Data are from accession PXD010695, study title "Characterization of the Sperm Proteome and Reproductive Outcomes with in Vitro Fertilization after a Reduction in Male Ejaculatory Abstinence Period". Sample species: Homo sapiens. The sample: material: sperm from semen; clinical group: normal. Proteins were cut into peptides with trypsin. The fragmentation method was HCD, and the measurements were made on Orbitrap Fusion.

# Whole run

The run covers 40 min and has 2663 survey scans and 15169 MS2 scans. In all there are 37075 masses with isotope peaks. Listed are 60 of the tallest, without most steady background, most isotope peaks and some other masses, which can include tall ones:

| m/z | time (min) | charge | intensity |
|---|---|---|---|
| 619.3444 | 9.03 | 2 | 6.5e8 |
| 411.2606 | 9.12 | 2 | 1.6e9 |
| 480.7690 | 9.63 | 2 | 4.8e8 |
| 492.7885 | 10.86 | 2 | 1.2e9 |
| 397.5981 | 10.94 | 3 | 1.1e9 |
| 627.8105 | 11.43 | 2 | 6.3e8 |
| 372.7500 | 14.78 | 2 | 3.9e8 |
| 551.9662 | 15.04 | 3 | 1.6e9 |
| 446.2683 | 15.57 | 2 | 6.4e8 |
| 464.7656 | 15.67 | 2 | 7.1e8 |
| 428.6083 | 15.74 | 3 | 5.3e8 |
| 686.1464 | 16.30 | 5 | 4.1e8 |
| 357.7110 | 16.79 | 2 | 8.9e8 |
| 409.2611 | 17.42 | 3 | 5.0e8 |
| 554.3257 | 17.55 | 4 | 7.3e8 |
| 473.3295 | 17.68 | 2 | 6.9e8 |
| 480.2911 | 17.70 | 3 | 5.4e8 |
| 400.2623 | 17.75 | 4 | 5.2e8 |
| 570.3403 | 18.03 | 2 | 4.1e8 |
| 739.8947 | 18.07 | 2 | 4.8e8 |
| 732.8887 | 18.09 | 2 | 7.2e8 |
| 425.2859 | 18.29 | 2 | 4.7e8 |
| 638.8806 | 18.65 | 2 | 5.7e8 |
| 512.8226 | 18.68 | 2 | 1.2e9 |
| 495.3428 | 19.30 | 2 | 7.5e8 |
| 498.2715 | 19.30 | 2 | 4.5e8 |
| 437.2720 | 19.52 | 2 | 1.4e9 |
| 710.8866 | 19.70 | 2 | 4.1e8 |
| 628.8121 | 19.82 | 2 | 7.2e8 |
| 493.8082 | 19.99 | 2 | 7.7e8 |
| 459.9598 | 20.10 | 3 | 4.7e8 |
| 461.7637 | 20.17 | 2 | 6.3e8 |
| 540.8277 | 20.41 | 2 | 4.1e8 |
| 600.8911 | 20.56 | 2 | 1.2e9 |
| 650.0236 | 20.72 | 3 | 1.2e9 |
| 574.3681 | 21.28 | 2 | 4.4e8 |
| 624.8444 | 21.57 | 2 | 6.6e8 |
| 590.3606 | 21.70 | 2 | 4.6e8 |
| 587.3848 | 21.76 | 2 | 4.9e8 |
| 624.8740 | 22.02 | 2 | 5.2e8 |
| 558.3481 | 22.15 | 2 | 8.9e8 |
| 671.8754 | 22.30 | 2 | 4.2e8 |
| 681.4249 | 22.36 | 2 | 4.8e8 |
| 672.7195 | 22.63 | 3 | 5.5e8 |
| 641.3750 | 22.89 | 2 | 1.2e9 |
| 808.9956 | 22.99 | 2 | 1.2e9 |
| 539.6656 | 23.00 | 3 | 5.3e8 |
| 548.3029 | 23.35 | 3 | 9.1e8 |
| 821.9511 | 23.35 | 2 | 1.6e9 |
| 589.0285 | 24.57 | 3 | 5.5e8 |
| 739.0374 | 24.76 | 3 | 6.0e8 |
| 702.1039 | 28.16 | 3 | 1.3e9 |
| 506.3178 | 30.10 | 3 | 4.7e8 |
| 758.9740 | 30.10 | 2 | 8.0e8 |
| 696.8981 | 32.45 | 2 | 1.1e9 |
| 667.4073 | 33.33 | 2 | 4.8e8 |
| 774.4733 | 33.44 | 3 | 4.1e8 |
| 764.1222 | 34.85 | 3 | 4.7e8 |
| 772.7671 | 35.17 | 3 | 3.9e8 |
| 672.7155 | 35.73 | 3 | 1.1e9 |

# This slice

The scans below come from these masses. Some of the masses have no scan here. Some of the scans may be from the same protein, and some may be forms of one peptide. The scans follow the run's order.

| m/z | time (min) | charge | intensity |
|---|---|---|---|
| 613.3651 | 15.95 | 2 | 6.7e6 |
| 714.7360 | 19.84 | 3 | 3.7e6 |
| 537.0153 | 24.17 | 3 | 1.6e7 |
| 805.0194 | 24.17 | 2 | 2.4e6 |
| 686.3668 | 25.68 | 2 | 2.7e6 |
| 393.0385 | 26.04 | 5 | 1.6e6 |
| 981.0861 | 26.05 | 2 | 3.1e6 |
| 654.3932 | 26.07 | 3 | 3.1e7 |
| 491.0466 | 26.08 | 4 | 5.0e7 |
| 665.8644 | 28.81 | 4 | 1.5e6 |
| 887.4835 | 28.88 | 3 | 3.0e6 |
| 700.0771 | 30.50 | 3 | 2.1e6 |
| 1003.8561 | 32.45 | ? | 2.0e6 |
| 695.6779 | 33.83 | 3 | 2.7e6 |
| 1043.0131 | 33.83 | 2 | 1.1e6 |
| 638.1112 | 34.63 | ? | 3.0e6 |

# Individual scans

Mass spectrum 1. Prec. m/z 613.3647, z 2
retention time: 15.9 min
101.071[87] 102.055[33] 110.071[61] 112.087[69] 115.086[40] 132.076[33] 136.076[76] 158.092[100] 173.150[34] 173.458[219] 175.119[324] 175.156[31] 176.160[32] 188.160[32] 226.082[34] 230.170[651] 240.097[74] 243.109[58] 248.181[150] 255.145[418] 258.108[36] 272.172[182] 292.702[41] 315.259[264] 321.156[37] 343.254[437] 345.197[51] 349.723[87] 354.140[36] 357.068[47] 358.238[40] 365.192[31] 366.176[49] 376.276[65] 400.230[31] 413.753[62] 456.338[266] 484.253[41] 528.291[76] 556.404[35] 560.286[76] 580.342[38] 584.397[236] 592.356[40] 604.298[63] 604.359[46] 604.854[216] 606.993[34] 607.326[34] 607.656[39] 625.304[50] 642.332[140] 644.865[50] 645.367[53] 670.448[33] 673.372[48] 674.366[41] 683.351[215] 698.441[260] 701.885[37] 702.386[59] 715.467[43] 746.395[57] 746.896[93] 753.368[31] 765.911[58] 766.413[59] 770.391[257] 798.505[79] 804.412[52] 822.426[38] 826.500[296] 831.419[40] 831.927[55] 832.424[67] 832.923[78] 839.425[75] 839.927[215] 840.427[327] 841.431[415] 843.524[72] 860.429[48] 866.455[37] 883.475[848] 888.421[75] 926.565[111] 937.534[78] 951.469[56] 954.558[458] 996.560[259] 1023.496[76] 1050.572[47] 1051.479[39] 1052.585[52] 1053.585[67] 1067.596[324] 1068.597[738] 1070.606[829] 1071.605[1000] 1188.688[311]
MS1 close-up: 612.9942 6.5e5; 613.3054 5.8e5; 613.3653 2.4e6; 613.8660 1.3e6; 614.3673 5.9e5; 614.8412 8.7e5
Rank 1: (+229.16)-ILQNQQPR
P(correct): 99%
From: Regulator of G-protein signaling 22 (RGS22, Q8NE09)
Peak annotations: 101.07 Imm-Q, 112.09 Imm-R-NH3, 158.09 y1-NH3, 175.12 y1, 230.17 intact tag, 255.15 y2-NH3, 272.17 y2, 315.26 a1, 343.25 b1, 400.23 y3, 456.34 b2, 484.25 internal LQNQ, 528.29 y4, 556.40 a3, 584.40 b3, 604.36 p-H2O^2, 604.85 p-NH3^2, 625.30 y5-NH3, 642.33 y5, 670.45 a4, 698.44 b4, 753.37 y6-NH3, 770.39 y6, 798.51 a5, 826.50 b5, 866.46 y7-NH3, 883.48 y7, 926.57 a6, 937.53 b6-NH3, 954.56 b6

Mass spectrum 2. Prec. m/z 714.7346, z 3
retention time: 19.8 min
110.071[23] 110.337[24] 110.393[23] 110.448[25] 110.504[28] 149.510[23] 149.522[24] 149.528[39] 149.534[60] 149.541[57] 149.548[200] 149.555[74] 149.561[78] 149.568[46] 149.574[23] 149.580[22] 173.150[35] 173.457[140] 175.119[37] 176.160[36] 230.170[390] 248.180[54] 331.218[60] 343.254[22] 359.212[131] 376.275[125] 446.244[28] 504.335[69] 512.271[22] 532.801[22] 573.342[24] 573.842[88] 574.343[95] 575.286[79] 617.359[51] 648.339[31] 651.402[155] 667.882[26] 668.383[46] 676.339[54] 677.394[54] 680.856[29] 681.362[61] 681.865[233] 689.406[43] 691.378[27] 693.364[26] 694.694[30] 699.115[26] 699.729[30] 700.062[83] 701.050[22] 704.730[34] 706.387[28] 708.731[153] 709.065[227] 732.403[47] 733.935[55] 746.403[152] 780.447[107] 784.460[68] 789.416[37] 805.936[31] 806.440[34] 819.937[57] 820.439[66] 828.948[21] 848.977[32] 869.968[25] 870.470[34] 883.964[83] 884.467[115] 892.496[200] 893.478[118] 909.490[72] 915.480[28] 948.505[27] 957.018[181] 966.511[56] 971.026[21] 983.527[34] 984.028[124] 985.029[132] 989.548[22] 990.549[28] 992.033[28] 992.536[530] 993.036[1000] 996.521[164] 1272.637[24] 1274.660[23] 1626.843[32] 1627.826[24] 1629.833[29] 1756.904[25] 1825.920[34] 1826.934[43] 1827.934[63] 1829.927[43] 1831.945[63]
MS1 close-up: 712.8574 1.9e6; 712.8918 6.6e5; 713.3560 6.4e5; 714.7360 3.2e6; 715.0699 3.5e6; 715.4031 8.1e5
Rank 1: (+229.16)-ESETLK(+229.16)SEEFQK(+229.16)
P(correct): 99%
From: Prostatic acid phosphatase (ACP3, P15309)
Peak annotations: 230.17 intact tag, 331.22 a1, 359.21 b1, 376.28 y1, 446.24 b2, 504.34 y2, 573.84 b6^2, 574.34 internal K(+229.16)SE, 575.29 b3, 617.36 b7^2, 648.34 a4, 651.40 y3, 668.38 y7-H2O^2, 676.34 b4, 677.39 y7^2, 708.73 p-H2O^3, 709.07 p-NH3^3, 733.94 y8^2, 746.40 b9^2, 780.45 y4, 784.46 y9^2, 789.42 b5, 819.94 b10^2, 820.44 b10^2 isotope, 848.98 y10^2, 883.96 b11^2, 884.47 b11^2 isotope, 892.50 y11^2, 909.49 y5, 996.52 y6

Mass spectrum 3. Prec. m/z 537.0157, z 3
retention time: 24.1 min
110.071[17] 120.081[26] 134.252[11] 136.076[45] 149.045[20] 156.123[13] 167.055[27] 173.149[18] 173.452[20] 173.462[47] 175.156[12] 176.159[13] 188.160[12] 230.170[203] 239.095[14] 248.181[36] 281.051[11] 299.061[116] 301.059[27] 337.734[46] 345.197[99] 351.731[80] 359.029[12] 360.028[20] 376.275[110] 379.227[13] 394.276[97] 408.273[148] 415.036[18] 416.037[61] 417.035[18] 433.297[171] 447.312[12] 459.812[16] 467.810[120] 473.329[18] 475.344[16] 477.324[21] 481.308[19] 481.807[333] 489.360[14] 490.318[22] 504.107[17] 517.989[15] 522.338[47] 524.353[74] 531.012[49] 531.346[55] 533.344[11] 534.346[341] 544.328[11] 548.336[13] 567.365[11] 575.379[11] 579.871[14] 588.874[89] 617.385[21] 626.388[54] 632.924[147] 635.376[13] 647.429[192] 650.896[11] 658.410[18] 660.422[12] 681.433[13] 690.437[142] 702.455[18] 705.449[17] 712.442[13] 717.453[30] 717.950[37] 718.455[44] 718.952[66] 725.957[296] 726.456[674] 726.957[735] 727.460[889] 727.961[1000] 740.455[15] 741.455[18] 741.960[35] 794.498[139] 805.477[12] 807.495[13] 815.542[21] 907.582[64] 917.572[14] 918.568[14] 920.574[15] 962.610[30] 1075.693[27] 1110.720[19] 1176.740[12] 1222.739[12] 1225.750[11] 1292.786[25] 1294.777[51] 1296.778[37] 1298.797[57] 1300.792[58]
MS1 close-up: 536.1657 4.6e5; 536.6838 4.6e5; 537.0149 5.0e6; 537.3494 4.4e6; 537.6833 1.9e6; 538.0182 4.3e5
Rank 1: (+229.16)-DK(+229.16)LFLTGK(+229.16)
P(correct): 99%
From: Beta-galactosidase-1-like protein (GLB1L, Q6UWU2)
Peak annotations: 120.08 Imm-F, 230.17 intact tag, 345.20 b1, 351.73 b2^2, 376.28 y1, 408.27 b3^2, 433.30 y2, 481.81 b4^2, 531.01 p-H2O^3, 531.35 p-H2O^3 isotope, 534.35 y3, 579.87 b6-H2O^2, 588.87 b6^2, 617.39 b7^2, 632.92 y7^2, 647.43 y4, 702.46 b2, 794.50 y5, 815.54 b3, 907.58 y6, 962.61 b4, 1075.69 b5, 1176.74 b6

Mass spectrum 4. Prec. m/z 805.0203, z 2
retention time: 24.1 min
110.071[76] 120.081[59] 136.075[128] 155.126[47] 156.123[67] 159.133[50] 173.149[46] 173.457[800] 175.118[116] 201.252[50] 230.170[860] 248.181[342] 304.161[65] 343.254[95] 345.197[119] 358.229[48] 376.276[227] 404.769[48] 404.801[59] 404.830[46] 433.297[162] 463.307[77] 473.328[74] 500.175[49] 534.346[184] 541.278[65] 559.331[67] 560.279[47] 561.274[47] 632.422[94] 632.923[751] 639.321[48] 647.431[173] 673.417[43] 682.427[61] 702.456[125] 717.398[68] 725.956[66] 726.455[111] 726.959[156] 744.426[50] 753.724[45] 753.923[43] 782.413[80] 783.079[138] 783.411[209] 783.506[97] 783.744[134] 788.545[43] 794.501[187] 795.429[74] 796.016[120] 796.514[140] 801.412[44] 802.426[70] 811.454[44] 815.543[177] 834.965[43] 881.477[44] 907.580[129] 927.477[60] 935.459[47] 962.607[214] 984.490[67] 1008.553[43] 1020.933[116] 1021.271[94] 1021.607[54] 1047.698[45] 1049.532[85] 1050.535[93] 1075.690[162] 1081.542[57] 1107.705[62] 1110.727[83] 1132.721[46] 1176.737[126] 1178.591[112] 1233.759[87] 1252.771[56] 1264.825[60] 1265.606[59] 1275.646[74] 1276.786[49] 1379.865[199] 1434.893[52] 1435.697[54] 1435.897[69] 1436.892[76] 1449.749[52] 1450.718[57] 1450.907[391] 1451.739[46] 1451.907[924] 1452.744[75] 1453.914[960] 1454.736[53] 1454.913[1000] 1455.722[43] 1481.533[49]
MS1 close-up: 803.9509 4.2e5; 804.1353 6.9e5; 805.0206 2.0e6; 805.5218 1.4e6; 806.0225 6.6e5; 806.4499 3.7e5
The same neutral mass as scan 3, at another charge and at about the same time. Recurring here: that scan's b6, y1, y2, y3, y4, y5, y6 and y7^2.
Rank 1: (+229.16)-DK(+229.16)LFLTGK(+229.16)
P(correct): 99%
From: Beta-galactosidase-1-like protein (GLB1L, Q6UWU2)
Peak annotations: 120.08 Imm-F, 230.17 intact tag, 345.20 b1, 376.28 y1, 433.30 y2, 534.35 y3, 632.92 y7^2, 647.43 y4, 702.46 b2, 794.50 y5, 796.02 p-H2O^2, 796.51 p-NH3^2, 815.54 b3, 907.58 y6, 962.61 b4, 1047.70 a5, 1075.69 b5, 1176.74 b6, 1233.76 b7, 1264.83 y7

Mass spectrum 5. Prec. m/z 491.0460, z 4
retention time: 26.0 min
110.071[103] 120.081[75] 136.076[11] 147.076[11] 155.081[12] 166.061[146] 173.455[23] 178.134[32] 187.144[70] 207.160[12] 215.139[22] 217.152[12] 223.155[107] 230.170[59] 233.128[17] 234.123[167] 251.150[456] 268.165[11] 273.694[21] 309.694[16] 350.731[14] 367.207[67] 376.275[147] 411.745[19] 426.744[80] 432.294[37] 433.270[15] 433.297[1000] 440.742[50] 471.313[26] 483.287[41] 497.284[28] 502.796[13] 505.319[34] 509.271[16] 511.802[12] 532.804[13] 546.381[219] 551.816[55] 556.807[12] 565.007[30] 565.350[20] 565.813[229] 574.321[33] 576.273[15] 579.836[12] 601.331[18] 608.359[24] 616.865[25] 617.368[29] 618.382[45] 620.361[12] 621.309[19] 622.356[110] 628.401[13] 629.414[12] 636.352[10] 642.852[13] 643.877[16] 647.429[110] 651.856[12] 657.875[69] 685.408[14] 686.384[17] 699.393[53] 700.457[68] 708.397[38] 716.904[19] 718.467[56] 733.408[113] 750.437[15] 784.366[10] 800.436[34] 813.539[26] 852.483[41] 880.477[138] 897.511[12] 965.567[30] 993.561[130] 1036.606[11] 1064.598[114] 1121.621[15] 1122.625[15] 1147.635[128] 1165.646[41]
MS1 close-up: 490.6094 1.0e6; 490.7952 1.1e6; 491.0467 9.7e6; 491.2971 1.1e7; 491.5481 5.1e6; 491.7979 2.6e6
Rank 1: LHPYK(+229.16)DFIATLGK(+229.16)
P(correct): 99%
From: Prostatic acid phosphatase (ACP3, P15309)
Peak annotations: 110.07 Imm-H, 120.08 Imm-F, 136.08 Imm-Y, 187.14 internal TL-CO, 215.14 internal TL, 217.15 y2^2, 223.16 a2, 230.17 intact tag, 251.15 b2, 273.69 y3^2, 350.73 y5-H2O^2, 376.28 y1, 433.30 y2, 546.38 y3, 556.81 b7-H2O^2, 565.81 b7^2, 618.38 internal PYK(+229.16), 620.36 internal K(+229.16)DF, 622.36 b8^2, 629.41 y4-H2O, 636.35 internal YK(+229.16)D, 647.43 y4, 657.88 b9^2, 699.39 b10-H2O^2, 700.46 y5-H2O, 708.40 b10^2, 718.47 y5, 733.41 internal PYK(+229.16)D, 813.54 y6-H2O, 880.48 internal PYK(+229.16)DF, 993.56 internal PYK(+229.16)DFI

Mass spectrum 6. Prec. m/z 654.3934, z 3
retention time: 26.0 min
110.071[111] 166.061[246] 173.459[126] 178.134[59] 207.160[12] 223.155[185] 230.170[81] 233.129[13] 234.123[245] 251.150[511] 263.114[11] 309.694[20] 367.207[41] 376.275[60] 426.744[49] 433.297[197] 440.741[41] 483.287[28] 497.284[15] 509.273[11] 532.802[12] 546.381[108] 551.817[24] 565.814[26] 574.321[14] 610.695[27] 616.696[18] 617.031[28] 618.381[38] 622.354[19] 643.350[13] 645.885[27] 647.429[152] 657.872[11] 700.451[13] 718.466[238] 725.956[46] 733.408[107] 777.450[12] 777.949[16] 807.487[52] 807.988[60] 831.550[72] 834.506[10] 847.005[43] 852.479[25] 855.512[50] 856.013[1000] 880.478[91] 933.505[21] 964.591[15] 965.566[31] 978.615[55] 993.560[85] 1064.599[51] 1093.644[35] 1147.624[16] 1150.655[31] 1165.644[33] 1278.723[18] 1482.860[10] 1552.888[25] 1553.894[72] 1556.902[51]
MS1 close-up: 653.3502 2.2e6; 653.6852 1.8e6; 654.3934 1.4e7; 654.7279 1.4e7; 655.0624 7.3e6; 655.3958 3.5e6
The same neutral mass as scan 5, at another charge and at about the same time. The peaks in common include scan 5's b7^2, b8^2, b9^2, y1, y2, y3, y4 and y5.
Rank 1: LHPYK(+229.16)DFIATLGK(+229.16)
P(correct): 99%
From: Prostatic acid phosphatase (ACP3, P15309)
Peak annotations: 110.07 Imm-H, 223.16 a2, 230.17 intact tag, 251.15 b2, 376.28 y1, 433.30 y2, 546.38 y3, 565.81 b7^2, 616.70 y12^3, 617.03 y12^3 isotope, 618.38 internal PYK(+229.16), 622.35 b8^2, 647.43 y4, 657.87 b9^2, 700.45 y5-H2O, 718.47 y5, 725.96 y9^2, 733.41 internal PYK(+229.16)D, 807.49 y10^2, 807.99 y10^2 isotope, 831.55 y6, 847.01 y11-H2O^2, 856.01 y11^2, 880.48 internal PYK(+229.16)DF, 978.62 y7, 993.56 internal PYK(+229.16)DFI, 1093.64 y8

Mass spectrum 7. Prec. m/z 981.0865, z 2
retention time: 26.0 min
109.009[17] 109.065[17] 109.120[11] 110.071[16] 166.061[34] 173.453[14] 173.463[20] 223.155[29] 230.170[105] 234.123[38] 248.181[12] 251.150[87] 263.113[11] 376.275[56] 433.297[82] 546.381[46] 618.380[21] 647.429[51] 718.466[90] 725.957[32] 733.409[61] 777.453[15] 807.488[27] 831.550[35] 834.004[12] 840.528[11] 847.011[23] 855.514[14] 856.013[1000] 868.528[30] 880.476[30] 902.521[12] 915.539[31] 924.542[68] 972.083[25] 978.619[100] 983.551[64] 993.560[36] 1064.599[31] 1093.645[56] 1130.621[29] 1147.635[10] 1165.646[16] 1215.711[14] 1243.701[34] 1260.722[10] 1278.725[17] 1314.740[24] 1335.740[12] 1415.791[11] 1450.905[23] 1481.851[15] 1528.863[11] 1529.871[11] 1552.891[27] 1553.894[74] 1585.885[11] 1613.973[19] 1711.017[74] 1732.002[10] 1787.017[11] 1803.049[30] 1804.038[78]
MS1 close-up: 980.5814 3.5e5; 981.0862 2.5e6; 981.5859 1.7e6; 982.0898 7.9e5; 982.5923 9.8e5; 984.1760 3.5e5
The same neutral mass as scan 6, in a different charge state and at about the same time. Shared peaks include scan 6's y4, y5, y6, y7, y8, y9^2, y10^2 and y11^2.
Rank 1: LHPYK(+229.16)DFIATLGK(+229.16)
P(correct): 99%
From: Prostatic acid phosphatase (ACP3, P15309)
Peak annotations: 110.07 Imm-H, 223.16 a2, 230.17 intact tag, 251.15 b2, 376.28 y1, 433.30 y2, 546.38 y3, 618.38 internal PYK(+229.16), 647.43 y4, 718.47 y5, 725.96 y9^2, 733.41 internal PYK(+229.16)D, 807.49 y10^2, 831.55 y6, 840.53 a5, 847.01 y11-H2O^2, 856.01 y11^2, 868.53 b5, 880.48 internal PYK(+229.16)DF, 915.54 y12-H2O^2, 924.54 y12^2, 972.08 p-H2O^2, 978.62 y7, 983.55 b6, 993.56 internal PYK(+229.16)DFI, 1093.65 y8, 1130.62 b7, 1215.71 a8, 1243.70 b8, 1314.74 b9, 1415.79 b10, 1450.91 y9, 1528.86 b11, 1529.87 b11 isotope, 1585.89 b12, 1613.97 y10, 1711.02 y11

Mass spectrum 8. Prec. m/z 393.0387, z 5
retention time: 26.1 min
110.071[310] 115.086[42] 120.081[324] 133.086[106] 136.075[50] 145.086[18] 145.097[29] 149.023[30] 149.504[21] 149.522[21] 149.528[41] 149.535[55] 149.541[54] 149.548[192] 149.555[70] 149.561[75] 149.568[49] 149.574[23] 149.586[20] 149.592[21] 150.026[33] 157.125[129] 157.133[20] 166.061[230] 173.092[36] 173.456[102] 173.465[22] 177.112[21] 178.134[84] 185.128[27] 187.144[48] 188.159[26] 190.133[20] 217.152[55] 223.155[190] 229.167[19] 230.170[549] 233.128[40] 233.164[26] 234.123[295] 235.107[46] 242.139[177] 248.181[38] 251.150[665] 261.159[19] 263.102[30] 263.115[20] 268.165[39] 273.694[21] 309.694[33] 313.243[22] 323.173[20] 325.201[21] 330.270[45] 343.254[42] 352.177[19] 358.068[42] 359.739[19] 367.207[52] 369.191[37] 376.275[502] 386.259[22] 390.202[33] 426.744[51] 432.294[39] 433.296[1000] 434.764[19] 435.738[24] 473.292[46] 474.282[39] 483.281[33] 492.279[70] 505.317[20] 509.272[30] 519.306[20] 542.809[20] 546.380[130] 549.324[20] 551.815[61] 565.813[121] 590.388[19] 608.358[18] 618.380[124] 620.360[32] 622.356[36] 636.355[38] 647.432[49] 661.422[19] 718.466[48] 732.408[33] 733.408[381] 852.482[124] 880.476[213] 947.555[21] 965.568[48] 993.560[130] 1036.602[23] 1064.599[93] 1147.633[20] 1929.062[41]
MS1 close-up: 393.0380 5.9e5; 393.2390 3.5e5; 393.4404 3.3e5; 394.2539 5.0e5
Same neutral mass as scan 6, at another charge and at about the same time. The peaks in common include scan 6's b2, b7^2, b8^2, y1, y2, y3, y4 and y5.
Rank 1: LHPYK(+229.16)DFIATLGK(+229.16)
P(correct): 99%
From: Prostatic acid phosphatase (ACP3, P15309)
Peak annotations: 110.07 Imm-H, 120.08 Imm-F, 136.08 Imm-Y, 145.10 internal AT-CO, 157.13 internal IA-CO, 173.09 internal AT, 185.13 internal IA, 217.15 y2^2, 223.16 a2, 230.17 intact tag, 233.16 internal FI-CO, 235.11 internal DF-CO, 251.15 b2, 261.16 internal FI, 263.10 internal DF, 273.69 y3^2, 359.74 y5^2, 376.28 y1, 433.30 y2, 434.76 b5^2, 473.29 internal K(+229.16)D, 492.28 b6^2, 546.38 y3, 565.81 b7^2, 618.38 internal PYK(+229.16), 620.36 internal K(+229.16)DF, 622.36 b8^2, 636.36 internal YK(+229.16)D, 647.43 y4, 718.47 y5, 733.41 internal PYK(+229.16)D, 880.48 internal PYK(+229.16)DF, 993.56 internal PYK(+229.16)DFI

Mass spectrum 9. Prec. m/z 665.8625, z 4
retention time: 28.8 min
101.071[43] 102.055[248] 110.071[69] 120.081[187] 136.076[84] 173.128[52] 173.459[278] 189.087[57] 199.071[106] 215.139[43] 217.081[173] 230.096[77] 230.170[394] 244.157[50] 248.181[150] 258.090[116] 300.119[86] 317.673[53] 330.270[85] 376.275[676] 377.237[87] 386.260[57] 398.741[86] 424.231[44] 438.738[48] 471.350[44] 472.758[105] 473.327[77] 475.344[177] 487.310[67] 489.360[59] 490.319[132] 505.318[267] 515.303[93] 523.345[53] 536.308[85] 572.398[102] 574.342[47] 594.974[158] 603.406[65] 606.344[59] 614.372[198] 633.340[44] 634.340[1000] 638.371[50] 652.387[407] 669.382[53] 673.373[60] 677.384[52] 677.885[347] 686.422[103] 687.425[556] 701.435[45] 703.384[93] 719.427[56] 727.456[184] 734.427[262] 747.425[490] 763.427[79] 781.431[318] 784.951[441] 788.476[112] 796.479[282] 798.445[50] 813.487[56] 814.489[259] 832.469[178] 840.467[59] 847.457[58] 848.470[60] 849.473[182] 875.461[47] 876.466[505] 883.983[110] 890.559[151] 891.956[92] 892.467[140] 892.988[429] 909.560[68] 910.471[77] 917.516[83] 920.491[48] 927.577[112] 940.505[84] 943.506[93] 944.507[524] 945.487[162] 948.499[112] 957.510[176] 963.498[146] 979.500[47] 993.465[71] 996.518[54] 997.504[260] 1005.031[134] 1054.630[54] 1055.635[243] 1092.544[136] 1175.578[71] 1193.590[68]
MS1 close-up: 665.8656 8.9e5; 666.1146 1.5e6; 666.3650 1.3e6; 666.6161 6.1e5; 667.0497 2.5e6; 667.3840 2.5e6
Rank 1: (+229.16)-FQELESETLK(+229.16)SEEFQ(+0.98)K(+229.16)
P(correct): 99%
From: Prostatic acid phosphatase (ACP3, P15309)
Peak annotations: 101.07 Imm-Q, 102.06 Imm-E, 120.08 Imm-F, 189.09 internal ES-CO, 199.07 internal ES-H2O, 215.14 internal TL, 217.08 internal ES, 230.17 intact tag, 376.28 y1, 377.24 b1, 471.35 internal LK(+229.16), 487.31 y2-H2O, 505.32 y2, 572.40 internal TLK(+229.16), 574.34 internal K(+229.16)SE, 606.34 a3, 634.34 b3, 652.39 y3, 677.89 y7^2, 687.43 internal LK(+229.16)SE, 701.44 internal ETLK(+229.16), 703.38 internal K(+229.16)SEE, 719.43 a4, 734.43 y8^2, 747.43 b4, 781.43 y4, 784.95 y9^2, 832.47 b10^2, 840.47 y10-H2O^2, 848.47 a5, 849.47 y10^2, 876.47 b5, 883.98 y11-H2O^2, 892.47 y5-H2O, 892.99 y11^2, 910.47 y5, 940.51 b12^2, 945.49 b6-H2O, 948.50 y12-H2O^2, 957.51 y12^2, 963.50 b6, 979.50 y6-H2O, 996.52 b13-NH3^2, 997.50 y6, 1005.03 b13^2, 1092.54 b7, 1175.58 b8-H2O, 1193.59 b8

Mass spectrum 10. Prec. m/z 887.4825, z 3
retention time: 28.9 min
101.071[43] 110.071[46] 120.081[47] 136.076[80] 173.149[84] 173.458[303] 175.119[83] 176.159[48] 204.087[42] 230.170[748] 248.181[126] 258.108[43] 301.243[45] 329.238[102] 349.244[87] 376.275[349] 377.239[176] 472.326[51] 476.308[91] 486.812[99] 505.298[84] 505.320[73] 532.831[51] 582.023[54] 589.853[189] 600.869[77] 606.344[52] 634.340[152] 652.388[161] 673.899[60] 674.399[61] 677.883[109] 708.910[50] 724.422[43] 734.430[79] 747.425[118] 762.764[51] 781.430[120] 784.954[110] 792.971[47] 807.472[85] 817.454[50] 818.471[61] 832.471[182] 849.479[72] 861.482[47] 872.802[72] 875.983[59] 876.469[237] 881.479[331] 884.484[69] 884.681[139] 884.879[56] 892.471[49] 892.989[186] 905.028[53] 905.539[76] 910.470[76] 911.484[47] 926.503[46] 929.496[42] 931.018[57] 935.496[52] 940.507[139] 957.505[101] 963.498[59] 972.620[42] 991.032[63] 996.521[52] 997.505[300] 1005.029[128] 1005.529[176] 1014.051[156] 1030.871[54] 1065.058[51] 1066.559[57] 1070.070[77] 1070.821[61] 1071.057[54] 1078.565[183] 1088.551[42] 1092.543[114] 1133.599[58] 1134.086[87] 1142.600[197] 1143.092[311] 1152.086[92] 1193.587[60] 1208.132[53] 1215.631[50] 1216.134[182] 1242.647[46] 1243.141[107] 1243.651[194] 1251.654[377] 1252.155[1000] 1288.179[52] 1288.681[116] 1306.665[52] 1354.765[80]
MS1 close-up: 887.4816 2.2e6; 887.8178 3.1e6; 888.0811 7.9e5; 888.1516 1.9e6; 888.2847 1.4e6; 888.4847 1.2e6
Same neutral mass as scan 9, in a different charge state and at about the same time. Recurring here: scan 9's y5, y6, y7^2, y8^2, y9^2, y10^2, y11^2 and y12^2.
Rank 1: (+229.16)-FQELESETLK(+229.16)SEEFQ(+0.98)K(+229.16)
P(correct): 99%
From: Prostatic acid phosphatase (ACP3, P15309)
Peak annotations: 101.07 Imm-Q, 120.08 Imm-F, 230.17 intact tag, 258.11 internal QE, 349.24 a1, 376.28 y1, 377.24 b1, 505.30 b2, 505.32 y2, 606.34 a3, 634.34 b3, 652.39 y3, 677.88 y7^2, 734.43 y8^2, 747.43 b4, 781.43 y4, 784.95 y9^2, 832.47 b10^2, 849.48 y10^2, 875.98 b11^2, 876.47 b5, 881.48 p-H2O^3, 884.48 y11-NH3^2, 892.47 y5-H2O, 892.99 y11^2, 910.47 y5, 940.51 b12^2, 957.51 y12^2, 963.50 b6, 996.52 b13-NH3^2, 997.51 y6, 1005.03 b13^2, 1005.53 y13-NH3^2, 1014.05 y13^2, 1078.57 b14^2, 1092.54 b7, 1133.60 y15-H2O^2, 1134.09 b15-H2O^2, 1142.60 y15^2, 1143.09 b15^2, 1193.59 b8, 1306.67 b9, 1354.77 y7

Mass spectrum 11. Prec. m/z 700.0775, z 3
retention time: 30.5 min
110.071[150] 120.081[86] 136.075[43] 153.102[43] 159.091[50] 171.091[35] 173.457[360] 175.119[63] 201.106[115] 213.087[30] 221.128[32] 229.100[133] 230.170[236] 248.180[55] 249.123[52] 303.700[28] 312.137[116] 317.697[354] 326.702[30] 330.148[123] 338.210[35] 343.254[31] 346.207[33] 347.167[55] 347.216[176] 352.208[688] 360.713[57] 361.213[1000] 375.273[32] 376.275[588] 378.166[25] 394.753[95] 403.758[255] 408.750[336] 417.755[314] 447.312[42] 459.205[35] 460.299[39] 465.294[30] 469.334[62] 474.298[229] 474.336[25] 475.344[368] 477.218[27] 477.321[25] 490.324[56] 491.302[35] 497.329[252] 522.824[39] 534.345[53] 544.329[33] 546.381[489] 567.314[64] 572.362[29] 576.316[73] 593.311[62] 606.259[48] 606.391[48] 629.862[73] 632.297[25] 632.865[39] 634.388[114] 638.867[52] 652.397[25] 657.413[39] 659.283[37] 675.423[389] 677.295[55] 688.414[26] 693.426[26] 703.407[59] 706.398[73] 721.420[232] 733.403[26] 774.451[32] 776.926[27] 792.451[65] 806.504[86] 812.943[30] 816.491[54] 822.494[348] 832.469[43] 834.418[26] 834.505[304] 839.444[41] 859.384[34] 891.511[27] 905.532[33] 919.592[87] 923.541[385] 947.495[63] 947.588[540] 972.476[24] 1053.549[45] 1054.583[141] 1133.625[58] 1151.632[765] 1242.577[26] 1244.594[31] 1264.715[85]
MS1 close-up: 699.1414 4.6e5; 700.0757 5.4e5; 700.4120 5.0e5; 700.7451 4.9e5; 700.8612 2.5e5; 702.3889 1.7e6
Rank 1: (+229.16)-GPIHSILPMTFEAVK(+229.16)
P(correct): 99%
From: Beta-galactosidase-1-like protein (GLB1L, Q6UWU2)
Peak annotations: 110.07 Imm-H, 120.08 Imm-F, 201.11 internal PM-CO, 221.13 internal TF-CO, 229.10 internal PM, 230.17 intact tag, 249.12 internal TF, 312.14 internal PMT-H2O, 317.70 b4^2, 330.15 internal PMT, 352.21 b5-H2O^2, 361.21 b5^2, 376.28 y1, 378.17 internal TFE, 408.75 b6-H2O^2, 417.76 b6^2, 465.29 b7-H2O^2, 469.33 a3, 474.30 b7^2, 475.34 y2, 477.22 internal PMTF, 497.33 b3, 522.82 b8^2, 546.38 y3, 567.31 y8-H2O^2, 576.32 y8^2, 606.26 internal PMTFE, 606.39 a4, 629.86 b10-H2O^2, 632.87 y9^2, 634.39 b4, 638.87 b10^2, 657.41 y4-H2O, 675.42 y4, 677.30 internal PMTFEA, 693.43 a5, 703.41 b5-H2O, 721.42 b5, 776.93 b12^2, 792.45 y12-H2O^2, 806.50 a6, 816.49 b6-H2O, 822.49 y5, 834.51 b6, 905.53 y6-H2O, 919.59 a7, 923.54 y6, 947.59 b7, 1054.58 y7, 1133.63 y8-H2O, 1151.63 y8, 1264.72 y9

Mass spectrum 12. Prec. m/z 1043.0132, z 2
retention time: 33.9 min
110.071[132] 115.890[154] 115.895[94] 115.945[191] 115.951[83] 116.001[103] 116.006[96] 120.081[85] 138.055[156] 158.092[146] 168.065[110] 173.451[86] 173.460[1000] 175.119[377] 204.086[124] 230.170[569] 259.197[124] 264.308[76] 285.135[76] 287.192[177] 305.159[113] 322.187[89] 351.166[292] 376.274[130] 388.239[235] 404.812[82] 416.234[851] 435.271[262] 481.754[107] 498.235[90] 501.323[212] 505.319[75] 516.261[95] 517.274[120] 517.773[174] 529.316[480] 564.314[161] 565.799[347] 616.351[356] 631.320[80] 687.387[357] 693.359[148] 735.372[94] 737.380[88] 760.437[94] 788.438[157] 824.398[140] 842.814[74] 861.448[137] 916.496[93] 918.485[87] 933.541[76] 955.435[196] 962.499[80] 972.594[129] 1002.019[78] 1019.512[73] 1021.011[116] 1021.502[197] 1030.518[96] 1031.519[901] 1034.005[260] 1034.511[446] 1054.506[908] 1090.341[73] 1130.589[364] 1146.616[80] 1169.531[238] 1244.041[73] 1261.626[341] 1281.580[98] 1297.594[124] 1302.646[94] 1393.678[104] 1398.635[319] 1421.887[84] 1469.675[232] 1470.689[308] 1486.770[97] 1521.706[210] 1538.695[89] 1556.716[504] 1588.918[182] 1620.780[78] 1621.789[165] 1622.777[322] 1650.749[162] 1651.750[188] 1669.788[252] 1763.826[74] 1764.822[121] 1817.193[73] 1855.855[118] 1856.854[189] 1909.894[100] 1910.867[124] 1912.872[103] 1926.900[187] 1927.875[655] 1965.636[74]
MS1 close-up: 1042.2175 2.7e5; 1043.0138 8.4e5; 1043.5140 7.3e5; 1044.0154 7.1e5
Rank 1: (+229.16)-GEISATQDVMMEEIFR
P(correct): 99%
From: Bleomycin hydrolase (BLMH, Q13867)
Peak annotations: 120.08 Imm-F, 158.09 y1-NH3, 175.12 y1, 230.17 intact tag, 259.20 a1, 287.19 b1, 305.16 y2-NH3, 322.19 y2, 388.24 a2, 416.23 b2, 435.27 y3, 501.32 a3, 529.32 b3, 564.31 y4, 616.35 b4, 687.39 b5, 693.36 y5, 760.44 a6, 788.44 b6, 824.40 y6, 916.50 b7, 955.44 y7, 1031.52 b8, 1034.01 p-H2O^2, 1034.51 p-NH3^2, 1054.51 y8, 1130.59 b9, 1169.53 y9, 1261.63 b10, 1297.59 y10, 1398.64 y11, 1469.68 y12, 1470.69 y12 isotope, 1521.71 b12, 1538.70 y13-H2O, 1556.72 y13, 1650.75 b13, 1651.75 b13 isotope, 1669.79 y14, 1763.83 b14, 1764.82 b14 isotope

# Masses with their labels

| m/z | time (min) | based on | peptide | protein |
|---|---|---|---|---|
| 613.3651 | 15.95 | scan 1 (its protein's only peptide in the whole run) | (+229.16)-ILQNQQPR | RGS22 (rests on one peptide) |
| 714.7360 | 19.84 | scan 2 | (+229.16)-ESETLK(+229.16)SEEFQK(+229.16) | ACP3 |
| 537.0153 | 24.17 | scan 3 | (+229.16)-DK(+229.16)LFLTGK(+229.16) | GLB1L |
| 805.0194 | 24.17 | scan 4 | (+229.16)-DK(+229.16)LFLTGK(+229.16) | GLB1L |
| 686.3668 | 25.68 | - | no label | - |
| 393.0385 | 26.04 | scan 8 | LHPYK(+229.16)DFIATLGK(+229.16) | ACP3 |
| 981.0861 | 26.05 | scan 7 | LHPYK(+229.16)DFIATLGK(+229.16) | ACP3 |
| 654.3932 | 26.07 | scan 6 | LHPYK(+229.16)DFIATLGK(+229.16) | ACP3 |
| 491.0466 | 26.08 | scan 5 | LHPYK(+229.16)DFIATLGK(+229.16) | ACP3 |
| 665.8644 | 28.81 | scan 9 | (+229.16)-FQELESETLK(+229.16)SEEFQ(+0.98)K(+229.16) | ACP3 |
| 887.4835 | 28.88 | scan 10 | (+229.16)-FQELESETLK(+229.16)SEEFQ(+0.98)K(+229.16) | ACP3 |
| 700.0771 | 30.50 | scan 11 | (+229.16)-GPIHSILPMTFEAVK(+229.16) | GLB1L |
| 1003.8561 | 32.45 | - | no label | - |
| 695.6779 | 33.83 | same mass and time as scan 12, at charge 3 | (+229.16)-GEISATQDVMMEEIFR | BLMH |
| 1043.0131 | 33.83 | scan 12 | (+229.16)-GEISATQDVMMEEIFR | BLMH |
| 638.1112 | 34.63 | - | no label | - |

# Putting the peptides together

- Scans 2, 5, 6, 7, 8, 9 and 10: 3 peptides of Prostatic acid phosphatase (ACP3, P15309). These scans cover residues 164-179 and 181-193 of its 386 residues.
- Scans 3, 4 and 11: 2 peptides of Beta-galactosidase-1-like protein (GLB1L, Q6UWU2). These scans cover residues 394-408 and 459-466 of its 654 residues.